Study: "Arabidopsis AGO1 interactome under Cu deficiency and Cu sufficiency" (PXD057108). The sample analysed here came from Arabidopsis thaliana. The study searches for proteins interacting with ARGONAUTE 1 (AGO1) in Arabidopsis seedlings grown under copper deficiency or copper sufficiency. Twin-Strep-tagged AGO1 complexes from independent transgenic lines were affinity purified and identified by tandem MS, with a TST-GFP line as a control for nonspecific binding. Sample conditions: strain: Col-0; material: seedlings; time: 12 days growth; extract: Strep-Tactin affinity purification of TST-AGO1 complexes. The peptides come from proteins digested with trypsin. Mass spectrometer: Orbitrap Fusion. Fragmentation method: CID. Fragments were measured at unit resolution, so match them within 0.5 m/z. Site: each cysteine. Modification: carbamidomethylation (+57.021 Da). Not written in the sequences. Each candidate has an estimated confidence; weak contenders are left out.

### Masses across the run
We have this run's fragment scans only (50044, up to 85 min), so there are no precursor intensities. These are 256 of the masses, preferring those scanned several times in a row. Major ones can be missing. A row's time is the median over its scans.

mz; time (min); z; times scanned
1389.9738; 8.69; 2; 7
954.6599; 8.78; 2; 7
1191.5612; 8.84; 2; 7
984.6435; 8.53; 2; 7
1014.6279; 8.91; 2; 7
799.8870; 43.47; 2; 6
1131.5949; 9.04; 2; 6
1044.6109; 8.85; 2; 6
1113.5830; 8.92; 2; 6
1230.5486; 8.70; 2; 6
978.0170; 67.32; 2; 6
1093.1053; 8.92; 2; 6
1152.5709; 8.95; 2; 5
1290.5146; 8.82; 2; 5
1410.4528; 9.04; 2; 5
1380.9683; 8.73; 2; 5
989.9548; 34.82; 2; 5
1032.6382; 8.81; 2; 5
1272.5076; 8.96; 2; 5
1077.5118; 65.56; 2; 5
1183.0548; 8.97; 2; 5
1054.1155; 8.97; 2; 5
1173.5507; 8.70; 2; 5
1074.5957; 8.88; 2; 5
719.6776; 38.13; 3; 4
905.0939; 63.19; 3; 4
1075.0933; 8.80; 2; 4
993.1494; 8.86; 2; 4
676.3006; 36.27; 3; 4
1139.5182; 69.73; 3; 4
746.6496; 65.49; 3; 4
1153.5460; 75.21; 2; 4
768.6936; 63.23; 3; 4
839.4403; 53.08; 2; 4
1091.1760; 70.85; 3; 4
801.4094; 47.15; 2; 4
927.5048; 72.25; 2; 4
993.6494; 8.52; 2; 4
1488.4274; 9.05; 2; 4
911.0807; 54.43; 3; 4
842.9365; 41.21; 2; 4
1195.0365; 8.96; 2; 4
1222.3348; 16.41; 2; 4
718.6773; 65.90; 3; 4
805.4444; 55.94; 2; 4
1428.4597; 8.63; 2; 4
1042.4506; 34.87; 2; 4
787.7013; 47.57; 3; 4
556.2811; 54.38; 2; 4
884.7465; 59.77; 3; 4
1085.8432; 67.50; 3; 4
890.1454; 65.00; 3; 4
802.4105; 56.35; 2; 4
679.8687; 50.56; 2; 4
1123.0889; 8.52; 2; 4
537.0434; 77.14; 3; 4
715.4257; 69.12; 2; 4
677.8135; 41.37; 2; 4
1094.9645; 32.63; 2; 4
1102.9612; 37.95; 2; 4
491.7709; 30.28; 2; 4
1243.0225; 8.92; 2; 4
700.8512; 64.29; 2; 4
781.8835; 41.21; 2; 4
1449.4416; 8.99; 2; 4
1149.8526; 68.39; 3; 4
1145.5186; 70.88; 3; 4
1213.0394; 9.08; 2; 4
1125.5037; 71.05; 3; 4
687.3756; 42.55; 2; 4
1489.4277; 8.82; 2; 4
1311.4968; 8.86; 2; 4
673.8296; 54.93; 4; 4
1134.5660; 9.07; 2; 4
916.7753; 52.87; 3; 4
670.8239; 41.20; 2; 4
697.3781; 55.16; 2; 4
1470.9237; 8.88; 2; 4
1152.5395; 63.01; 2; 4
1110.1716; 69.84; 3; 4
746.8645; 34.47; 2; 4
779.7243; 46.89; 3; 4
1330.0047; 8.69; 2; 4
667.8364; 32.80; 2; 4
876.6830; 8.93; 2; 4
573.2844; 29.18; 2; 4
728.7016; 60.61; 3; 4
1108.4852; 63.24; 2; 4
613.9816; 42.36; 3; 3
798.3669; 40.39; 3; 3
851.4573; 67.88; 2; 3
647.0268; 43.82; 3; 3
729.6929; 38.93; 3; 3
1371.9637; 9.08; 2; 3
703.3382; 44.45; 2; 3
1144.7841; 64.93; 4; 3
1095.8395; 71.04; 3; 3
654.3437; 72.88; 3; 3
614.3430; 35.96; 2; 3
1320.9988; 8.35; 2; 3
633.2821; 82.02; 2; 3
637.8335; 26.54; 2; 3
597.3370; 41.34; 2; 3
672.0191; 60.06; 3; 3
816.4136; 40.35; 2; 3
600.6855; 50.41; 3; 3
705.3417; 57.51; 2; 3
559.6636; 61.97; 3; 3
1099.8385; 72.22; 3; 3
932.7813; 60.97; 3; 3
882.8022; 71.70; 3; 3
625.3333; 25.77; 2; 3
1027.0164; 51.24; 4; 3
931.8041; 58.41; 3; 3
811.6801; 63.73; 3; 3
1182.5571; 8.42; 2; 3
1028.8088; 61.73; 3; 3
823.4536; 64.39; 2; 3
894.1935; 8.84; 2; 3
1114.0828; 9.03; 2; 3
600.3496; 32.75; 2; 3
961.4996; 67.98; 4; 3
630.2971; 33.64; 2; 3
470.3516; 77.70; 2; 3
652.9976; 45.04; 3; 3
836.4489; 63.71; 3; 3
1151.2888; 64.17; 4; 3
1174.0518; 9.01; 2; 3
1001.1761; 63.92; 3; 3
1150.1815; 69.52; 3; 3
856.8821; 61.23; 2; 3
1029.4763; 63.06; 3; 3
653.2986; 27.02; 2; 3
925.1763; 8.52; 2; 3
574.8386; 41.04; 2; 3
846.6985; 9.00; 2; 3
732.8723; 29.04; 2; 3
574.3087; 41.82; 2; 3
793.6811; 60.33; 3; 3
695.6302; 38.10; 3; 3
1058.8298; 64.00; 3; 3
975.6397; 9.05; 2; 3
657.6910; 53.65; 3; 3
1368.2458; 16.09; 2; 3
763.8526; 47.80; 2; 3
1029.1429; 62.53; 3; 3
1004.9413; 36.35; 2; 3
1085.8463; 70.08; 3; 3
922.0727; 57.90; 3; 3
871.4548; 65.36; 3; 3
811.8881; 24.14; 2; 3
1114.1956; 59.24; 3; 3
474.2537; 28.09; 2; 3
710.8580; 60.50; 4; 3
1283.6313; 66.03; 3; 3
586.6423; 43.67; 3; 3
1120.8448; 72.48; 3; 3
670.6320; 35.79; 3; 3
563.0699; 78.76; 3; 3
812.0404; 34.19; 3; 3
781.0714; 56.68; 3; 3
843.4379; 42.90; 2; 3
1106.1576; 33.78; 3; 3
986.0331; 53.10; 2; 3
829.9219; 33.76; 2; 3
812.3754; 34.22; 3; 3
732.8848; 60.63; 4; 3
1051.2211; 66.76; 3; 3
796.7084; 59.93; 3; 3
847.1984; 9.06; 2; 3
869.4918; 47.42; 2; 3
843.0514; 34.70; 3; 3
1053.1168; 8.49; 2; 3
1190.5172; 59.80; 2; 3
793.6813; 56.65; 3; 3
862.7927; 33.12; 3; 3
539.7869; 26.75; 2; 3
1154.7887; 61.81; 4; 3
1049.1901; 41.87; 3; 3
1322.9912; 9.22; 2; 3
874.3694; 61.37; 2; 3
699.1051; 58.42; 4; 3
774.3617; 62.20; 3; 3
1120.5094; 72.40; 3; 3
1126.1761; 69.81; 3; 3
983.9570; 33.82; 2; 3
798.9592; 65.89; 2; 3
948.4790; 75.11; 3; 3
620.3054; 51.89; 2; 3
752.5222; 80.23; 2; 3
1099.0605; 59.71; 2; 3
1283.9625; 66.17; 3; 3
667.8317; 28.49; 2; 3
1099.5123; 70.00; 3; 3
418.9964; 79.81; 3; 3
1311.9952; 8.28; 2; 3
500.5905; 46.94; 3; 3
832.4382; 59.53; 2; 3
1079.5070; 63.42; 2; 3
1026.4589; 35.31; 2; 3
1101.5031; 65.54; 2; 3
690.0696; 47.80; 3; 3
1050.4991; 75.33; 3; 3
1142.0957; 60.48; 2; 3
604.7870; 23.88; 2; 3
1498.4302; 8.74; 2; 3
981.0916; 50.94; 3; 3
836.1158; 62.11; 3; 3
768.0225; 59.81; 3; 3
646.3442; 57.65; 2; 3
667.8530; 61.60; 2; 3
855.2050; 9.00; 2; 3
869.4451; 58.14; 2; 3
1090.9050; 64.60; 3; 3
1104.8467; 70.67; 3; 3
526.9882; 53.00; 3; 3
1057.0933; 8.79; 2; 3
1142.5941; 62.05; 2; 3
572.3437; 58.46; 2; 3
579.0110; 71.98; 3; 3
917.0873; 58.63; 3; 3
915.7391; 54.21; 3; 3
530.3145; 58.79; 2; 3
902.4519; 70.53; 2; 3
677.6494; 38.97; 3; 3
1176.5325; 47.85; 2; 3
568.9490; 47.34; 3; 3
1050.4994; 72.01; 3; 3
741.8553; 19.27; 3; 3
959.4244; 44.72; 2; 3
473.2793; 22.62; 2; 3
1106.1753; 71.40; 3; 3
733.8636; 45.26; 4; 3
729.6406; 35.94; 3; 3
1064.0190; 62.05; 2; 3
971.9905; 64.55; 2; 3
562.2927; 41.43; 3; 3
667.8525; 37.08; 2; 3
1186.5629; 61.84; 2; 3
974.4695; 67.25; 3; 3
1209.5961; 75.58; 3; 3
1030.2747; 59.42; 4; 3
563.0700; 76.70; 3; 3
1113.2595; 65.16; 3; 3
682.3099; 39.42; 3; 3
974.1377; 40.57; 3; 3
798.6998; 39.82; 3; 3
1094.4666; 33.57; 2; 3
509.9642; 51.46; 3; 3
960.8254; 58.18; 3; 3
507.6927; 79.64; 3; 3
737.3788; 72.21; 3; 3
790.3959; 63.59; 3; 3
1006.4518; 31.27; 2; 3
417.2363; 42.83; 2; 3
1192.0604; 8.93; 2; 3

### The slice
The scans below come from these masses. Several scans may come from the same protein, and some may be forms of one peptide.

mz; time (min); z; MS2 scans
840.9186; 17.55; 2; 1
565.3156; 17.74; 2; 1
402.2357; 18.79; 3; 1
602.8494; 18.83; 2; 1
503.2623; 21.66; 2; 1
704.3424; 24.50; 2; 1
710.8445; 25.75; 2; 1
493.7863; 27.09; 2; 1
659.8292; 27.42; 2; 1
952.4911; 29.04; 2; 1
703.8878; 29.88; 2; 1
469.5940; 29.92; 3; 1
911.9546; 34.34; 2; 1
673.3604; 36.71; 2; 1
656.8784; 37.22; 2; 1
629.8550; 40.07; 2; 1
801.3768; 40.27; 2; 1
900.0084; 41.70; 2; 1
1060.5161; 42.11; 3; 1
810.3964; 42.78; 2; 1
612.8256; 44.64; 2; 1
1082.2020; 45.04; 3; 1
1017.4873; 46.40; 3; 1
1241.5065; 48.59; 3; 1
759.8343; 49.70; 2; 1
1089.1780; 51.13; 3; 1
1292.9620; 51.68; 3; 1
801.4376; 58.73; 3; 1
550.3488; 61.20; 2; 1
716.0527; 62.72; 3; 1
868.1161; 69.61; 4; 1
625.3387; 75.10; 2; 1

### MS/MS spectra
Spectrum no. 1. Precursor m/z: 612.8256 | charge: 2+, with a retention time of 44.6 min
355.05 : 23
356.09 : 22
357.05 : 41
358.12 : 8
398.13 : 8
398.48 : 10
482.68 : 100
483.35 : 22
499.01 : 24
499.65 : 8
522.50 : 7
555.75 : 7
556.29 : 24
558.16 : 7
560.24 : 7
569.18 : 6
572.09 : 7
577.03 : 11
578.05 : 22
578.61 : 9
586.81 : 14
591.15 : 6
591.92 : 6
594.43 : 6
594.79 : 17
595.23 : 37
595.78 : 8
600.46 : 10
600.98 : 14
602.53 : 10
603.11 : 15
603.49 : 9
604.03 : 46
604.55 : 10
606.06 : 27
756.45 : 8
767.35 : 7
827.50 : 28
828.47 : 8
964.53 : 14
Suggested sequence: LFHAAEFVYK
Probability correct: 90%
Fragment annotation: 482.68 = y8(2+); 604.03 = p-18(2+); 827.50 = y7; 556.29 = y4 or y9(2+); 964.53 = y8; 756.45 = y6; 398.13 = b3; 828.47 = y7 M+1

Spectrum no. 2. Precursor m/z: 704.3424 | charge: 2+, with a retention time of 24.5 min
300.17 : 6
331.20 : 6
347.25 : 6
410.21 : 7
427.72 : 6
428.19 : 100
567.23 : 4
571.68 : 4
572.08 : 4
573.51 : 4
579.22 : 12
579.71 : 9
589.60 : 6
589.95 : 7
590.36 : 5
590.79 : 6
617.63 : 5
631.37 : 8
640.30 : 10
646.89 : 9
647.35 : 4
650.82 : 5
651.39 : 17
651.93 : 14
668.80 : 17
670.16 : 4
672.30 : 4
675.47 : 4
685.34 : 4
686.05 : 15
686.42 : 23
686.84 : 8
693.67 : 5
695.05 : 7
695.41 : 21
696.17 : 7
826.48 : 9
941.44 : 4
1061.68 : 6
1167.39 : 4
Suggested sequence: SYSEDDVHKSIK
Probability correct: 80%
Runners-up: other (confidence 20%)
Fragment annotation: 695.41 = p-18(2+); 651.93 = y11-18(2+); 579.22 = y10(2+); 826.48 = y7; 631.37 = b11(2+); 347.25 = y3; 941.44 = y8

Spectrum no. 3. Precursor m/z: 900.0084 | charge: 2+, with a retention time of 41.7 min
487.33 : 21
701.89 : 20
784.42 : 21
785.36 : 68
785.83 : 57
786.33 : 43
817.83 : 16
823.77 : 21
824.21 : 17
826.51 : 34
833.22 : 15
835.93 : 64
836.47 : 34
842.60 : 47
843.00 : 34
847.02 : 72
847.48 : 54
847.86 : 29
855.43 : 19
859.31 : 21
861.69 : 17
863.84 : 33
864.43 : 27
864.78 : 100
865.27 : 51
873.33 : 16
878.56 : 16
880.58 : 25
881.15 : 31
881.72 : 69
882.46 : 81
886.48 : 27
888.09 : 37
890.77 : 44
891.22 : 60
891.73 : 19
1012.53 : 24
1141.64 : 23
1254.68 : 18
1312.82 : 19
Suggested sequence: KIGVFIEGEPIEPSRK
Probability correct: 90%
Fragment annotation: 835.93 = y15(2+); 891.22 = p-18(2+); 826.51 = y7; 1012.53 = y9; 1141.64 = y10; 487.33 = y4; 1312.82 = b12; 1254.68 = y11

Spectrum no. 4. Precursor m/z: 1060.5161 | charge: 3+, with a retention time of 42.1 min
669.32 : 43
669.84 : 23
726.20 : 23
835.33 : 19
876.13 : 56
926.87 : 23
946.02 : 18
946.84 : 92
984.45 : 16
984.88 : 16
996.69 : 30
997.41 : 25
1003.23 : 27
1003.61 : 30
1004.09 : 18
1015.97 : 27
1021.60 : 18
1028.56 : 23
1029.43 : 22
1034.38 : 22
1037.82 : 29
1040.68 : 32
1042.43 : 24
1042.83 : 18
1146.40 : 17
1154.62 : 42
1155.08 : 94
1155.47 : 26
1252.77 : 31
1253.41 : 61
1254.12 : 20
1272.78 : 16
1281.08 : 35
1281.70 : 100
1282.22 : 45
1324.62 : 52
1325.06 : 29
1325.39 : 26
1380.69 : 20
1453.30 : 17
Suggested sequence: ATTEQSGPVGGDNVDSNVLPYCSINKAEKK at M+1
Probability correct: 65%
Runners-up: ATTEQSGPVGGDN[+0.9840]VDSNVLPYCSINKAEKK (confidence 10%); ATTEQSGPVGGDNVDSN[+0.9840]VLPYCSINKAEKK (confidence 5%); other (confidence 20%)
Fragment annotation for the first candidate: 876.13 = y15(2+); 1324.62 = y25(2+); 669.32 = y11(2+); 1154.62 = y21(2+); 1281.08 = y24(2+); 1252.77 = y23(2+); 726.20 = y12(2+) or y19-18(3+)

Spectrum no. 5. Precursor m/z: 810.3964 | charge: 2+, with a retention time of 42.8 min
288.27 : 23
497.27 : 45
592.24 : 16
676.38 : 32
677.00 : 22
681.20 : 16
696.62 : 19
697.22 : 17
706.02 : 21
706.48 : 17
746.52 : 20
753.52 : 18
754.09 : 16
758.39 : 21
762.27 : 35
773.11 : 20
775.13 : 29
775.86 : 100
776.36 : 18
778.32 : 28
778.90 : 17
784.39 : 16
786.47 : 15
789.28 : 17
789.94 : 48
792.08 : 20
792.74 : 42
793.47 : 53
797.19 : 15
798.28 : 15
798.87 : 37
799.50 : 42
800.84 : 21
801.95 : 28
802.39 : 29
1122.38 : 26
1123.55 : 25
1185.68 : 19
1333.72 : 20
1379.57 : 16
Suggested sequence: YATVMQHITGDDIR
Probability correct: 90%
Fragment annotation: 676.38 = y6; 288.27 = y2; 1185.68 = y10; 789.28 = y7

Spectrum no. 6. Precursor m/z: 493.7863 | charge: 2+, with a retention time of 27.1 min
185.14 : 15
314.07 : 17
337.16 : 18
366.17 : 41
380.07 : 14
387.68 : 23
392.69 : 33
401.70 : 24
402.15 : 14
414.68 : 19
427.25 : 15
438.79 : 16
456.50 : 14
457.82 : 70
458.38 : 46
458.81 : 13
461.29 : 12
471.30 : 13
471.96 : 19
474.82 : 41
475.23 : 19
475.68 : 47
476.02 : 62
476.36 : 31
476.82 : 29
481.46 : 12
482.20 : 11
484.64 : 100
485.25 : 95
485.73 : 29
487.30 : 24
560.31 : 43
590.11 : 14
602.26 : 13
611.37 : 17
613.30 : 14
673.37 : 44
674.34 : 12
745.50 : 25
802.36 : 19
Suggested sequence: ALEIGEKAR
Probability correct: 99%
Fragment annotation: 484.64 = p-18(2+); 458.38 = y8(2+); 673.37 = y6; 560.31 = y5; 401.70 = y7(2+); 802.36 = y7; 337.16 = y6(2+); 314.07 = b3; 427.25 = b4; 185.14 = b2; 613.30 = b6; 674.34 = y6 M+1

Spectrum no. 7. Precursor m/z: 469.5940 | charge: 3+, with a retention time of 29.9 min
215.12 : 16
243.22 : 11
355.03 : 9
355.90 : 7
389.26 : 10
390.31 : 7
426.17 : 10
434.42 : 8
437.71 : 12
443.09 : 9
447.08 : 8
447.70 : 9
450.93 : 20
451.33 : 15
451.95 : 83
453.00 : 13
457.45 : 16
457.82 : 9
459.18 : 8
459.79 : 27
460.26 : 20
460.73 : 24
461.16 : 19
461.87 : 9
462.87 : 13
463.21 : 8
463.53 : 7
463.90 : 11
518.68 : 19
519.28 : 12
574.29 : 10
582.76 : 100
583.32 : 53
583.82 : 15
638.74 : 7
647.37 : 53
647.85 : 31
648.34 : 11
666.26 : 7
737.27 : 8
Suggested sequence: IEKLKEEFNTR
Probability correct: 99%
Fragment annotation: 582.76 = y9(2+); 647.37 = y10(2+); 518.68 = y8(2+); 215.12 = a2; 243.22 = b2; 389.26 = y9(3+) or y6-18(2+); 666.26 = y5

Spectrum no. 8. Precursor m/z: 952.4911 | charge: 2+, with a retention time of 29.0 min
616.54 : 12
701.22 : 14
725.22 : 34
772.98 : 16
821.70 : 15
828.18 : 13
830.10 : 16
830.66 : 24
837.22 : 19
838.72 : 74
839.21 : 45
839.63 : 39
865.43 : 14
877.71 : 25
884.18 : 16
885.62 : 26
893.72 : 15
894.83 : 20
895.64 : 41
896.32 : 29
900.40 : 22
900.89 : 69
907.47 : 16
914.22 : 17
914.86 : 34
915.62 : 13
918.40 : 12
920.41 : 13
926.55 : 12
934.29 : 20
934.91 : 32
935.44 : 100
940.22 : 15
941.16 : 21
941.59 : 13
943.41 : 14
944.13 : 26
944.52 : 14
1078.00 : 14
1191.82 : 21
Suggested sequence: KIEENVLQGSETEKSGR
Probability correct: 90%
Fragment annotation: 943.41 = p-18(2+)

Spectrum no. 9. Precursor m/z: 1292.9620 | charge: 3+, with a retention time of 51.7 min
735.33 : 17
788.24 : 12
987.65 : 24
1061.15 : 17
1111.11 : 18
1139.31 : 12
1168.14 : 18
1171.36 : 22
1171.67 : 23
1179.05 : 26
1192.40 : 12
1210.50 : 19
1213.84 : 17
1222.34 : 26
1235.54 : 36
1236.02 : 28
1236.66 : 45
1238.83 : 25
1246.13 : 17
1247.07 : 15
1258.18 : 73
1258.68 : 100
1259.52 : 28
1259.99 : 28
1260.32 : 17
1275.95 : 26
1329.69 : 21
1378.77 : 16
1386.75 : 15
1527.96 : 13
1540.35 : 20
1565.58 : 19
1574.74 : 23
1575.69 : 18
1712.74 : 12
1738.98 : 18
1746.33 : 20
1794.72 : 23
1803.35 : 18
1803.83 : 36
Suggested sequence: GSNGSAPVKPTNQATLNTSSNLYGMGAPGGGLAAGYQDPR
Probability correct: 90%
Fragment annotation: 1258.68 = y13; 1803.83 = b38(2+); 1259.52 = y13 M+1; 1238.83 = b13; 1171.67 = b24-18(2+); 1574.74 = y17; 1329.69 = y14; 1540.35 = y31(2+); 1746.33 = b37(2+); 1738.98 = b18; 1575.69 = y17 M+1; 735.33 = y6; 1061.15 = y22-18(2+); 1246.13 = b25(2+); 1386.75 = y15; 788.24 = y17(2+) or y7-18

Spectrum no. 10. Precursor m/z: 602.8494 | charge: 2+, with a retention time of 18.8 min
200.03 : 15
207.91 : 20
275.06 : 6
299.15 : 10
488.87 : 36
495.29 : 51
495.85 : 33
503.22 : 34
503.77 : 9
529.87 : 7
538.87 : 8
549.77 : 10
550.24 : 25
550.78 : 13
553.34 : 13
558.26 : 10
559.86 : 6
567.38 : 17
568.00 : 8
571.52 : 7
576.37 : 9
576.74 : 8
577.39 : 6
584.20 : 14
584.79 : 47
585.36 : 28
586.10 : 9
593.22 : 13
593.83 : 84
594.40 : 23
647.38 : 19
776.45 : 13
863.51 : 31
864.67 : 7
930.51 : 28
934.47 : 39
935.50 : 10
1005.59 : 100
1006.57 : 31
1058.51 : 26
Suggested sequence: AKAASEATSLKK
Probability correct: 99%
Fragment annotation: 1005.59 = y10; 593.83 = p-18(2+); 934.47 = y9; 503.22 = y10(2+); 863.51 = y8; 1006.57 = y10 M+1; 930.51 = b10; 1058.51 = b11; 647.38 = y6; 567.38 = y11(2+); 200.03 = b2; 776.45 = y7; 558.26 = b6; 935.50 = y9 M+1; 576.37 = y5; 864.67 = y8 M+1; 529.87 = b11(2+); 275.06 = y2

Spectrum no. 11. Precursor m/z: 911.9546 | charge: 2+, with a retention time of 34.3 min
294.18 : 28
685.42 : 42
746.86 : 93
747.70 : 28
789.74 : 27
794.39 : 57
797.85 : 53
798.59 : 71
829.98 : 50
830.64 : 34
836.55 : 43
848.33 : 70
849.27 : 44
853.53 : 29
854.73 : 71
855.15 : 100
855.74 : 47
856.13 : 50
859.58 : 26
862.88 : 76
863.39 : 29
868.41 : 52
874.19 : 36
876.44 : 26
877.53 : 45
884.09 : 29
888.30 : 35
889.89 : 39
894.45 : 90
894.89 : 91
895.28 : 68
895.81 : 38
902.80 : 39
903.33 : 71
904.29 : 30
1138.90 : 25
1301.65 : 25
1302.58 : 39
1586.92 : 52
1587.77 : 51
Suggested sequence: VHGLDYYGKVETNEAK
Probability correct: 90%
Fragment annotation: 862.88 = y15(2+); 903.33 = p-18(2+); 848.33 = b7; 1586.92 = y14; 1587.77 = y14 M+1; 849.27 = b7 M+1; 685.42 = b6; 853.53 = y15-18(2+); 294.18 = b3; 1138.90 = y10; 1301.65 = y11

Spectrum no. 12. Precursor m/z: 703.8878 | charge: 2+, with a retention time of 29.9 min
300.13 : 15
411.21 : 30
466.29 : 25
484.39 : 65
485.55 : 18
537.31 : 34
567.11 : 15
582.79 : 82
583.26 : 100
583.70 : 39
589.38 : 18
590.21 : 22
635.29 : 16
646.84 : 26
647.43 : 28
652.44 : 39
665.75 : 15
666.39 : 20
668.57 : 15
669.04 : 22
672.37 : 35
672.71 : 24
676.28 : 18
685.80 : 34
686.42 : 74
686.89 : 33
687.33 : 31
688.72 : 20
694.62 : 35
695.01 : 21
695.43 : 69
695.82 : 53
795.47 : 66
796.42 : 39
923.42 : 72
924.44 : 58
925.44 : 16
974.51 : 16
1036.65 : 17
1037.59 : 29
The same neutral mass as scan 7, at another charge and at about the same time. Shared peaks include scan 7's y5, y9(2+) and y10(2+).
Suggested sequence: IEKLKEEFNTR
Probability correct: 99%
Fragment annotation: 583.26 = y9(2+); 923.42 = y7; 795.47 = y6; 484.39 = b4; 796.42 = y6 M+1; 694.62 = p-18(2+); 537.31 = y4; 647.43 = y10(2+); 466.29 = b4-18; 666.39 = y5; 485.55 = b4 M+1; 1036.65 = y8

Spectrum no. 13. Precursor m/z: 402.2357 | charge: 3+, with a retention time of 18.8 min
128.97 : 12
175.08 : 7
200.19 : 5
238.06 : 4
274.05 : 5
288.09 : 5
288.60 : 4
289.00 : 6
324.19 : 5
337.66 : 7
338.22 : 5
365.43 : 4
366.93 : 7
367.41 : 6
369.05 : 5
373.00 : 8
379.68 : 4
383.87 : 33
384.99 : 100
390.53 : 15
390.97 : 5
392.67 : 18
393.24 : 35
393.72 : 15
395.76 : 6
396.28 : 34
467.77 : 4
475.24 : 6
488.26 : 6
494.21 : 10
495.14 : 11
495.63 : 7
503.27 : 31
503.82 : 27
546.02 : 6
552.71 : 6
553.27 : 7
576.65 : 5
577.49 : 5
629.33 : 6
Suggested sequence: AKAASEATSLKK
Probability correct: 90%
Fragment annotation: 396.28 = p-18(3+); 503.27 = y10(2+); 128.97 = y1-18; 494.21 = y10-18(2+); 475.24 = y4; 629.33 = b7; 200.19 = b2; 467.77 = y9(2+)

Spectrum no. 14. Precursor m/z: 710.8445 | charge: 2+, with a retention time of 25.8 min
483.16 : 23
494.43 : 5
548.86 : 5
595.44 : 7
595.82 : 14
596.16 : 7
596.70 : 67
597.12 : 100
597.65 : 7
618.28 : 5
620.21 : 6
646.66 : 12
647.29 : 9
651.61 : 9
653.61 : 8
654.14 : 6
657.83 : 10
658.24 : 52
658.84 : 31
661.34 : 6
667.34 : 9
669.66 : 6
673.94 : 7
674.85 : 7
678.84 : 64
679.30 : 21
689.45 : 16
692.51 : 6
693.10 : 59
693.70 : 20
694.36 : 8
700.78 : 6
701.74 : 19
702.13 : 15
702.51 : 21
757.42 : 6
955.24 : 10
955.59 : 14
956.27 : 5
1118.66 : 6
Suggested sequence: NFGM[+15.9949]PTPHGYRK
Probability correct: 90%
Fragment annotation: 701.74 = p-18(2+); 955.59 = y8; 647.29 = b6-17; 1118.66 = b10; 757.42 = y6

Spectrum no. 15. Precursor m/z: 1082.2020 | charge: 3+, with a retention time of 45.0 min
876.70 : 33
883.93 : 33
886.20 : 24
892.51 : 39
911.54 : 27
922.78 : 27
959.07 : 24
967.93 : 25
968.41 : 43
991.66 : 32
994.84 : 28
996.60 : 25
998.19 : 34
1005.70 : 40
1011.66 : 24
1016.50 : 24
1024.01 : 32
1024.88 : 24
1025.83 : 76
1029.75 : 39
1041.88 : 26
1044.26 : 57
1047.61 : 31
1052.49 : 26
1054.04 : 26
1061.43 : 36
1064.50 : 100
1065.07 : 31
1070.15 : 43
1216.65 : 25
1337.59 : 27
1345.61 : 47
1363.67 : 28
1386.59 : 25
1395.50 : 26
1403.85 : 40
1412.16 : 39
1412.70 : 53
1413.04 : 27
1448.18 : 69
Suggested sequence: ESPAAVQTSSDVKVAENGSVAKPVTGDVVANGC at M+1
Probability correct: 55%
Runners-up: ESPAAVQTSSDVKVAEN[+0.9840]GSVAKPVTGDVVANGC (confidence 25%); other (confidence 20%)
The extra dalton could be deamidation or an isotope peak.
Fragment annotation for the first candidate: 1448.18 = b30(2+); 1412.70 = b29(2+); 1345.61 = y27(2+); 892.51 = y9; 991.66 = y10; 922.78 = y19(2+); 1216.65 = y12; 1386.59 = y14; 886.20 = b18(2+)

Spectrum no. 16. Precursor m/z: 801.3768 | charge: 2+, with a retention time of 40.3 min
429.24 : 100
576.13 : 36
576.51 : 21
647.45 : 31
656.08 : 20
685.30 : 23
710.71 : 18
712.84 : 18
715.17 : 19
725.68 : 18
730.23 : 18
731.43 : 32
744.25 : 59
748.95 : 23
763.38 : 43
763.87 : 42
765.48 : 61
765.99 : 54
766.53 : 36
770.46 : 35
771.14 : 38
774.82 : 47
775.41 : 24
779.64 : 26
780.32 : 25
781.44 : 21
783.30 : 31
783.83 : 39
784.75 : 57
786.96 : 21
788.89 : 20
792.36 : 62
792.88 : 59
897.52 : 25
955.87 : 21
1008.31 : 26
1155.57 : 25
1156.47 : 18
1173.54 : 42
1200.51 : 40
Suggested sequence: SQSVSDTSYAFPQGK
Probability correct: 90%
Fragment annotation: 429.24 = y4; 1173.54 = b11; 1200.51 = y11; 576.13 = y5; 647.45 = y6; 1008.31 = b10-18; 897.52 = y8; 1155.57 = b11-18; 775.41 = b8-17; 748.95 = y14-18(2+)

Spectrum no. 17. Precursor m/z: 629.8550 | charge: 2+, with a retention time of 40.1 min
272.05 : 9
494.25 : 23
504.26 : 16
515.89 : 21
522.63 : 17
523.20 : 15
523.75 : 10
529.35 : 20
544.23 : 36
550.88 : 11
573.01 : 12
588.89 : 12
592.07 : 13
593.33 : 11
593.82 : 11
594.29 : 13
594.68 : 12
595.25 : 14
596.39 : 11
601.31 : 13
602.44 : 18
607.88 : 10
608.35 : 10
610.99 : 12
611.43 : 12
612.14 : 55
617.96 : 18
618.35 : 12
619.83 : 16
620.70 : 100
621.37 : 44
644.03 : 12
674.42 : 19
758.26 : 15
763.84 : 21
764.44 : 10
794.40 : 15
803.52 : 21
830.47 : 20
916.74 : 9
Suggested sequence: ASLALELEKER
Probability correct: 99%
Fragment annotation: 620.70 = p-18(2+); 544.23 = y4-17; 494.25 = y8(2+); 803.52 = y6; 674.42 = y5; 594.29 = y10(2+); 550.88 = y9(2+); 272.05 = b3

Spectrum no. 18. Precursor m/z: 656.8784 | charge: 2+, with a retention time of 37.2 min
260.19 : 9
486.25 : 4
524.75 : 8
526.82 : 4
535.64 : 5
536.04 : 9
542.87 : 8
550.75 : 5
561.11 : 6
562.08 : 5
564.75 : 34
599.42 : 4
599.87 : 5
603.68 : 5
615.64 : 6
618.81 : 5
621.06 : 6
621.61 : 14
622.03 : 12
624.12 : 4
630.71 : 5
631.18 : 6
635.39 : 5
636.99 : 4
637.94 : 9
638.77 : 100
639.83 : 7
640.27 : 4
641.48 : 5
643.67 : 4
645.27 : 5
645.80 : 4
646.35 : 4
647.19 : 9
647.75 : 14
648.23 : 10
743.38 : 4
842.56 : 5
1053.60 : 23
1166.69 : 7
Suggested sequence: IEEVVRTPEIK
Probability correct: 99%
Fragment annotation: 1053.60 = b9; 647.75 = p-18(2+); 536.04 = y9(2+); 260.19 = y2; 1166.69 = b10; 842.56 = y7; 743.38 = y6; 486.25 = y4

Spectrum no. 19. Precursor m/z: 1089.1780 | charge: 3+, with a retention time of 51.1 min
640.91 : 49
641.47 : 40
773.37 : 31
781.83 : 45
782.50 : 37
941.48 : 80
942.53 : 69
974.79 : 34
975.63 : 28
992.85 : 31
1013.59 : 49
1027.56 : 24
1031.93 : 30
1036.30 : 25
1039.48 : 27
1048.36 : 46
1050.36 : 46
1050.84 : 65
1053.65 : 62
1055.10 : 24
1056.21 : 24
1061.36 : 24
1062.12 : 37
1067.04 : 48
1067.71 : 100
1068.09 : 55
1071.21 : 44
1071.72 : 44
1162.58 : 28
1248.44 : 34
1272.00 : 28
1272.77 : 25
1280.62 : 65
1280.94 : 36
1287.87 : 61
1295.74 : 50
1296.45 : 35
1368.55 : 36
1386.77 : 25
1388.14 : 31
Suggested sequence: VREELYFQNYMNDPNAPGGQPATQQSGPR at M+1
Probability correct: 60%
Runners-up: other (confidence 40%)
Fragment annotation: 941.48 = y9; 1280.62 = y13; 781.83 = y16(2+); 773.37 = y7; 992.85 = b16(2+); 1162.58 = b20(2+) or b9-17; 1061.36 = b18-18(2+) or b18-17(2+); 1056.21 = y28(3+)

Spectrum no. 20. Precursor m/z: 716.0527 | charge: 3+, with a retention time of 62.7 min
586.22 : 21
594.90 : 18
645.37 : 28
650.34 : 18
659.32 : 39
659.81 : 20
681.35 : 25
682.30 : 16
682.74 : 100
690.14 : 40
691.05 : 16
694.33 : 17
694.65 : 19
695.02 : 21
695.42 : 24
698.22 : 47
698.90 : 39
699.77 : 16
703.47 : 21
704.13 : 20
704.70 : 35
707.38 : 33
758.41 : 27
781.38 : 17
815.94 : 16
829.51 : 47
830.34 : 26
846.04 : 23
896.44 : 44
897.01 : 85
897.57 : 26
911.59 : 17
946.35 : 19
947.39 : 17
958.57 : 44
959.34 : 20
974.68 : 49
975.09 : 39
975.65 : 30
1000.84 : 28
Suggested sequence: TPGVTEAYQKIEALEQQIK
Probability correct: 99%
Fragment annotation: 682.74 = y18(3+); 974.68 = y17(2+); 829.51 = y7; 896.44 = y15(2+); 958.57 = y8; 659.32 = b12(2+); 645.37 = y5; 1000.84 = b18(2+); 758.41 = y6; 830.34 = y7 M+1; 846.04 = y14(2+); 695.02 = b13(2+); 946.35 = y16(2+); 650.34 = y17(3+) or b12-18(2+); 594.90 = b11(2+); 781.38 = y13(2+); 815.94 = b15(2+)

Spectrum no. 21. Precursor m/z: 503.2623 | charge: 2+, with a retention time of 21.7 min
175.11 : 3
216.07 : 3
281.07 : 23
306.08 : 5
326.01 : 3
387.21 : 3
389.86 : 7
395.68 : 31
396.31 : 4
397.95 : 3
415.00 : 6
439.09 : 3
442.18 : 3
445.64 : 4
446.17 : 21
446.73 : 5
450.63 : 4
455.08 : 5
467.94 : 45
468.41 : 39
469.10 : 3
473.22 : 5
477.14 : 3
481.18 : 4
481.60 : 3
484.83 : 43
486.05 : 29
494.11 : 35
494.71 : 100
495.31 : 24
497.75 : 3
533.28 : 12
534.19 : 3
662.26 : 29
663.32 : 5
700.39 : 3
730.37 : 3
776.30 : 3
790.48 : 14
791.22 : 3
Suggested sequence: NTKENIMR
Probability correct: 99%
Fragment annotation: 494.71 = p-18(2+); 395.68 = y6(2+); 662.26 = y5; 446.17 = y7(2+); 790.48 = y6; 533.28 = y4; 663.32 = y5 M+1; 306.08 = y2; 473.22 = b4; 455.08 = b4-18; 216.07 = b2; 534.19 = y4 M+1; 175.11 = y1; 700.39 = b6

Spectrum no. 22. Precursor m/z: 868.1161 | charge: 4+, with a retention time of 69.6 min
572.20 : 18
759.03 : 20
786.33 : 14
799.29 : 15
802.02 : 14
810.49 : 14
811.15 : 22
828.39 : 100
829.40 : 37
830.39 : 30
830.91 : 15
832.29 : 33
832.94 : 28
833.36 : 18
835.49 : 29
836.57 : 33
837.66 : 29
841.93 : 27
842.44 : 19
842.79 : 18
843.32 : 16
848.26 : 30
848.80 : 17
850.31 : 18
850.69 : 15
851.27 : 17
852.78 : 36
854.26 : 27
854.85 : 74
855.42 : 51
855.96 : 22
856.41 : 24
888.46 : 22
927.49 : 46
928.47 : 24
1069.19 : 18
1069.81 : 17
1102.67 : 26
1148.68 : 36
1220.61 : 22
Suggested sequence: not identified

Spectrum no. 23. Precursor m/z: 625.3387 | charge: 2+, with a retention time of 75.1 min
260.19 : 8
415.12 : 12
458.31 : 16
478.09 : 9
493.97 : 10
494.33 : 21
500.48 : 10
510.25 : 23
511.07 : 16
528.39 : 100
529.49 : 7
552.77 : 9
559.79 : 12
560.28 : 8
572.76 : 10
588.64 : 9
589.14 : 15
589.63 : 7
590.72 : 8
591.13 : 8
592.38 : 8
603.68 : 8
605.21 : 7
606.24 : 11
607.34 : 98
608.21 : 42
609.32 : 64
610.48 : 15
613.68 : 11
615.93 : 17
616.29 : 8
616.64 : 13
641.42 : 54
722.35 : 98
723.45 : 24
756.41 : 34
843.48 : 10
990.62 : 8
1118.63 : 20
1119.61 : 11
Suggested sequence: TLEAILDSFQL
Probability correct: 99%
Fragment annotation: 528.39 = b5; 722.35 = y6; 609.32 = y5; 641.42 = b6; 756.41 = b7; 723.45 = y6 M+1; 510.25 = b5-18; 494.33 = y4; 1118.63 = b10; 610.48 = y5 M+1; 616.64 = p-18(2+); 415.12 = b4; 1119.61 = b10 M+1; 843.48 = b8; 990.62 = b9; 592.38 = y5-17; 260.19 = y2; 529.49 = b5 M+1

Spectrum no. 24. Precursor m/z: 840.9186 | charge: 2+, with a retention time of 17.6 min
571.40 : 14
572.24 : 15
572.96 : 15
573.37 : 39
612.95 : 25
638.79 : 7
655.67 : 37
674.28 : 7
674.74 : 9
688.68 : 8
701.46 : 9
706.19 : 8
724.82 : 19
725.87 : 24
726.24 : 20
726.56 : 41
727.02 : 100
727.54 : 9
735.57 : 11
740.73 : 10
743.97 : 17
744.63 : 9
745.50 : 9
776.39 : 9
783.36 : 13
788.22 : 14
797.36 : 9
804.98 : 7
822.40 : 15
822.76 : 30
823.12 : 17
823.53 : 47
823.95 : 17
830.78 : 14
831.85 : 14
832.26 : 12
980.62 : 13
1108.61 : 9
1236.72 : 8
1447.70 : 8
Suggested sequence: VTDEKKESATAESASK
Probability correct: 90%
Fragment annotation: 573.37 = b5; 980.62 = y10; 832.26 = p-18(2+); 701.46 = b6; 1108.61 = y11; 1236.72 = y12; 1447.70 = b14

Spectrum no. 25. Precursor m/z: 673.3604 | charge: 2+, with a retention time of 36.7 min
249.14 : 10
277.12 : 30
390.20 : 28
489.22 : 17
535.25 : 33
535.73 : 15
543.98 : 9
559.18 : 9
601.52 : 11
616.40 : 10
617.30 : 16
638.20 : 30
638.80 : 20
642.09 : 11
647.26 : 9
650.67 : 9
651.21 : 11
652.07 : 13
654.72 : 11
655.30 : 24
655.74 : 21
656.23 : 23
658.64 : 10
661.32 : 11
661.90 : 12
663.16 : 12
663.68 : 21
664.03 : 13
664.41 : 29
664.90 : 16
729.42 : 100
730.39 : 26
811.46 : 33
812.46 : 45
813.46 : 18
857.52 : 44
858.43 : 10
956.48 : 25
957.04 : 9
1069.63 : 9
Suggested sequence: FEIVQPEEAKR
Probability correct: 90%
Fragment annotation: 729.42 = y6; 857.52 = y7; 535.25 = y9(2+); 277.12 = b2; 664.41 = p-18(2+); 390.20 = b3; 730.39 = y6 M+1; 956.48 = y8; 489.22 = b4; 617.30 = b5; 858.43 = y7 M+1; 249.14 = a2; 1069.63 = y9

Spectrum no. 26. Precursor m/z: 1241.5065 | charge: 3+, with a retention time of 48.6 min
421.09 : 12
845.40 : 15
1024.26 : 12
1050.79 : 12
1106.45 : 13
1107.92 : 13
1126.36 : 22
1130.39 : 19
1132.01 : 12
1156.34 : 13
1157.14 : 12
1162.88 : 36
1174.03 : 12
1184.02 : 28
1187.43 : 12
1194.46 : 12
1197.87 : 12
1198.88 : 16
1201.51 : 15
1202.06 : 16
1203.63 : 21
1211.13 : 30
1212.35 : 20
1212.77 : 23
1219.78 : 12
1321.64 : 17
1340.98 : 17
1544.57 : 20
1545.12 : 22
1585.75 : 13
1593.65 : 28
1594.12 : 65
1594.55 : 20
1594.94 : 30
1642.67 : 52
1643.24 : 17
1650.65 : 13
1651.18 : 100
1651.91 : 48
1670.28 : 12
Suggested sequence: ELAAEESDGSVKEDDDDDEDSSESGKSEMVNPSFA at M+2
Probability correct: 50%
Runners-up: ELAAEESDGSVKEDDDDDEDSSESGKSEMVN[+0.9840]PSFA at M+1 (confidence 10%); other (confidence 40%)
The extra dalton could be deamidation or an isotope peak.
Fragment annotation for the first candidate: 1594.12 = b30(2+); 1211.13 = b34(3+); 1126.36 = b21(2+); 1544.57 = b29(2+); 845.40 = b8; 1650.65 = b31(2+); 421.09 = y4; 1197.87 = y34(3+)

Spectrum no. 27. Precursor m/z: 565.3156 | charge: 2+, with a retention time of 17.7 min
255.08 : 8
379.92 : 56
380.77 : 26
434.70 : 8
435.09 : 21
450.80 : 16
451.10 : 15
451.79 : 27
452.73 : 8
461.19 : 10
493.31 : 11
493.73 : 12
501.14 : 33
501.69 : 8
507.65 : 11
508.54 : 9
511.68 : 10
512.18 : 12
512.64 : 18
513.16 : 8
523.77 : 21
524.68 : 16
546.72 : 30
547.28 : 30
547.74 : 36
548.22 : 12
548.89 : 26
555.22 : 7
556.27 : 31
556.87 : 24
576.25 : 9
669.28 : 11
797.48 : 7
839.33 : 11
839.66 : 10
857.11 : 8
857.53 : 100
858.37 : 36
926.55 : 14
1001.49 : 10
Suggested sequence: SGKPALDKEGK
Probability correct: 99%
Fragment annotation: 857.53 = y8; 858.37 = y8 M+1; 556.27 = p-18(2+); 926.55 = b9; 669.28 = b7; 493.31 = y9(2+); 461.19 = y4; 576.25 = y5; 255.08 = b3-18; 797.48 = b8

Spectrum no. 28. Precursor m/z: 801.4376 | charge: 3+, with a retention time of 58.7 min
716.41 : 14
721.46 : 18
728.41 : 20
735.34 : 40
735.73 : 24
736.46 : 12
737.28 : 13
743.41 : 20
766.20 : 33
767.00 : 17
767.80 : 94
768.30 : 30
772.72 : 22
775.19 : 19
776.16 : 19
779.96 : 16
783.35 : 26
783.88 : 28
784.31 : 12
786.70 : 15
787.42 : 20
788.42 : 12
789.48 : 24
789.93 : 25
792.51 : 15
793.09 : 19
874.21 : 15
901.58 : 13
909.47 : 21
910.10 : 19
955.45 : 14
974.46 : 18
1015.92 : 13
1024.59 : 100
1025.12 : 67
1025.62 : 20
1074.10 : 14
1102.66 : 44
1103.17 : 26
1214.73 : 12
Compared with scan 20, this peptide measures about 256.15 Da heavier. Shifted by that mass, divided by the ion's charge: scan 20's y5 to 901.58 (y7 here), y8 to 1214.73 (y10 here), y13(2+) to 909.47 (y15(2+) here), y15(2+) to 1024.59 (y17(2+) here), y16(2+) to 1074.10 (y18(2+) here).
Suggested sequence: TPGVTEAYQKIEALEQQIKQK
Probability correct: 99%
Fragment annotation: 1024.59 = y17(2+); 767.80 = y20(3+); 1102.66 = y19(2+); 909.47 = y15(2+); 728.41 = y12(2+); 792.51 = y13(2+); 874.21 = y14(2+); 1074.10 = y18(2+); 901.58 = y7; 1214.73 = y10

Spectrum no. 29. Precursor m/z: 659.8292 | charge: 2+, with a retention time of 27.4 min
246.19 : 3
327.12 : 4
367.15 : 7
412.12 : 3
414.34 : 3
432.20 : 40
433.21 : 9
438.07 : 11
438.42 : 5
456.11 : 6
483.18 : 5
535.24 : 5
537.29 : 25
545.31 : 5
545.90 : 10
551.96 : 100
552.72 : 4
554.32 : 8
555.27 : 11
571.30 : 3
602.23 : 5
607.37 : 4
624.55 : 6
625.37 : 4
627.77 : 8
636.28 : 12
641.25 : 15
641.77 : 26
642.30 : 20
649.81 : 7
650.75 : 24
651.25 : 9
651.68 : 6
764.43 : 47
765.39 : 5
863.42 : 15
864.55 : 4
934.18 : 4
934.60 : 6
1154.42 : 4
Suggested sequence: ESPAAVQTSSDVK
Probability correct: 99%
Fragment annotation: 551.96 = y11(2+); 764.43 = y7; 432.20 = y8(2+); 537.29 = b6-18; 650.75 = p-18(2+); 863.42 = y8; 636.28 = y6; 555.27 = b6; 438.07 = b5-18; 367.15 = b4-18; 934.60 = y9; 456.11 = b5; 535.24 = y5; 765.39 = y7 M+1; 864.55 = y8 M+1; 1154.42 = b12-18; 246.19 = y2

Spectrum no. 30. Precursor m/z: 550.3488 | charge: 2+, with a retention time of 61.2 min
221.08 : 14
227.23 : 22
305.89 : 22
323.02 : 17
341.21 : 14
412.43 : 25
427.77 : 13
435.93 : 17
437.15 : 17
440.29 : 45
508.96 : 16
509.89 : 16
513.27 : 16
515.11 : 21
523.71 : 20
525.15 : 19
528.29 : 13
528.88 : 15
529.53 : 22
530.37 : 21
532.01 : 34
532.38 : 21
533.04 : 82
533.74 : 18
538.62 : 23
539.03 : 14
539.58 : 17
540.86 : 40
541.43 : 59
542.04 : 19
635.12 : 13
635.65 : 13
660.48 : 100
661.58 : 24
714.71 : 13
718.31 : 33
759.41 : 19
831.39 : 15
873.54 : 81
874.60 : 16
Suggested sequence: ILNVPVGFLK
Probability correct: 55%
Runners-up: other (confidence 45%)
Fragment annotation: 660.48 = y6; 873.54 = y8; 541.43 = p-18(2+); 440.29 = b4; 661.58 = y6 M+1; 227.23 = b2; 759.41 = y7; 874.60 = y8 M+1; 341.21 = b3

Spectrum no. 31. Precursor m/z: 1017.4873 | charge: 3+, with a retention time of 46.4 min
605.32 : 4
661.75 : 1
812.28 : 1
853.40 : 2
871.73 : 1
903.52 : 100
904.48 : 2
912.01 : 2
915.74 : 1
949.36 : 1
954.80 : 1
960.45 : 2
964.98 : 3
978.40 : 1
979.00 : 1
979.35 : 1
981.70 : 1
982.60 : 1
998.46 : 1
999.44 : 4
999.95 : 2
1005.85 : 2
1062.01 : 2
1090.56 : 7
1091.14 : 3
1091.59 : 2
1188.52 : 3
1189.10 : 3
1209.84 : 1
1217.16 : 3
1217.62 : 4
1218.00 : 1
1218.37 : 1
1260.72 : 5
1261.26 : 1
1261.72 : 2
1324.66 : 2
Suggested sequence: ATTEQSGPVGGDNVDSNVLPYCSINKAEK
Probability correct: 90%
Fragment annotation: 1090.56 = y20(2+); 1260.72 = y24(2+); 605.32 = y10(2+); 1217.16 = y23(2+); 1188.52 = y22(2+); 1062.01 = y19(2+)

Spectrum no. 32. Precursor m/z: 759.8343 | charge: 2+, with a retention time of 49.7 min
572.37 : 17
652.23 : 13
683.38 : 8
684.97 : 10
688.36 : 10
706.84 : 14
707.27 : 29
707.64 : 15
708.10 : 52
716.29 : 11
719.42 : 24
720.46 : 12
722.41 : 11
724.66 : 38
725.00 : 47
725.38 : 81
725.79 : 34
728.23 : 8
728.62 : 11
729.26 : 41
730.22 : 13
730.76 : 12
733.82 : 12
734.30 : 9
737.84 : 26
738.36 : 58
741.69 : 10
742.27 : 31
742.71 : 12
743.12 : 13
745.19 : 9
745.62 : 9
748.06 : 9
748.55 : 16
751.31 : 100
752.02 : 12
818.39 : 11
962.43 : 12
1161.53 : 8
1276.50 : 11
Suggested sequence: no reliable match

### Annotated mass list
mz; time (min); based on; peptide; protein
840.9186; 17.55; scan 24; VTDEKKESATAESASK; ECT2
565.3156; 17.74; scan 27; SGKPALDKEGK; PGM1
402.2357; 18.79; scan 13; AKAASEATSLKK; CAC3
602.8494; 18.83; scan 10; AKAASEATSLKK; CAC3
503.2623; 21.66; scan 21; NTKENIMR; CAC3
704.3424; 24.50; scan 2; SYSEDDVHKSIK (uncertain); ECT2 (or a close relative), if the peptide is right
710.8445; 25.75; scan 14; NFGM[+15.9949]PTPHGYRK; CAC3
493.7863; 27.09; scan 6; ALEIGEKAR; PGM1
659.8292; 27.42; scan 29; ESPAAVQTSSDVK; ECT2
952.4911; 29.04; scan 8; KIEENVLQGSETEKSGR; SE
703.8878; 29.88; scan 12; IEKLKEEFNTR; CAC3
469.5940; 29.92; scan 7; IEKLKEEFNTR; CAC3
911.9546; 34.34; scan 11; VHGLDYYGKVETNEAK; SE
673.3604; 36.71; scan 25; FEIVQPEEAKR; SAC7
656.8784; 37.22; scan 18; IEEVVRTPEIK; CAC3
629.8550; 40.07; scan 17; ASLALELEKER; GTD-binding domain-containing protein (A0A5S9XS04)
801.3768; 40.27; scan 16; SQSVSDTSYAFPQGK; GTD-binding domain-containing protein (A0A5S9XS04)
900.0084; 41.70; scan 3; KIGVFIEGEPIEPSRK; CAC3
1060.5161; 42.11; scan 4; ATTEQSGPVGGDNVDSNVLPYCSINKAEKK at M+1 (uncertain); PGRL1A, if the peptide is right
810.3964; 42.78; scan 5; YATVMQHITGDDIR; SAC7
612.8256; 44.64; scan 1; LFHAAEFVYK; SE
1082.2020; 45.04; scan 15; ESPAAVQTSSDVKVAENGSVAKPVTGDVVANGC at M+1 (uncertain); ECT2, if the peptide is right
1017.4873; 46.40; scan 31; ATTEQSGPVGGDNVDSNVLPYCSINKAEK; PGRL1A
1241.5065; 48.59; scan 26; ELAAEESDGSVKEDDDDDEDSSESGKSEMVNPSFA at M+2 (only a guess); CAC3, if the peptide is right
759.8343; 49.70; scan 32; unlabelled; -
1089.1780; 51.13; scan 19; VREELYFQNYMNDPNAPGGQPATQQSGPR at M+1 (uncertain); SE, if the peptide is right
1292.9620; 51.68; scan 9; GSNGSAPVKPTNQATLNTSSNLYGMGAPGGGLAAGYQDPR; ECT2
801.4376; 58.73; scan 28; TPGVTEAYQKIEALEQQIKQK; CAC3
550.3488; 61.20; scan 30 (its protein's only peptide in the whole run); ILNVPVGFLK (uncertain); GMP synthase [glutamine-hydrolyzing] (Q9CAD1), if the peptide is right (rests on one peptide)
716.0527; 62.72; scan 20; TPGVTEAYQKIEALEQQIK; CAC3
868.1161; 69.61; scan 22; unlabelled; -
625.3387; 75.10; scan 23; TLEAILDSFQL; PPD6

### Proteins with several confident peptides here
- Scans 1, 8 and 11: 3 peptides of Serrate RNA effector molecule (SE, Q9ZVD0). These scans cover residues 358-374, 413-428 and 508-517 of its 720 residues. Scan 19 may belong here too.
- Scans 3, 7, 10, 12, 13, 14, 18, 20, 21 and 28: 8 peptides of Acetyl-coenzyme A carboxylase carboxyl transferase subunit alpha, chloroplastic (CAC3, Q9LD43). These scans cover residues 212-231, 404-419, 516-526, 549-560, 663-673 and 689-709 of its 769 residues. Scan 26 may belong here too.
- Scans 5 and 25: 2 peptides of Phosphoinositide phosphatase SAC7 (SAC7, Q9C5G5). These scans cover residues 283-293 and 328-341 of its 597 residues.
- Scans 6 and 27: 2 peptides of 2,3-bisphosphoglycerate-independent phosphoglycerate mutase 1 (PGM1, O04499). These scans cover residues 402-410 and 483-493 of its 557 residues.
- Scans 9, 24 and 29: 3 peptides of YTH domain-containing protein ECT2 (ECT2, Q9LJE5). These scans cover residues 203-242 and 619-647 of its 667 residues. Scans 2 and 15 may belong here too.
- Scans 16 and 17: 2 peptides of GTD-binding domain-containing protein (C24_LOCUS17864, A0A5S9XS04). These scans cover residues 282-292 and 504-518 of its 614 residues.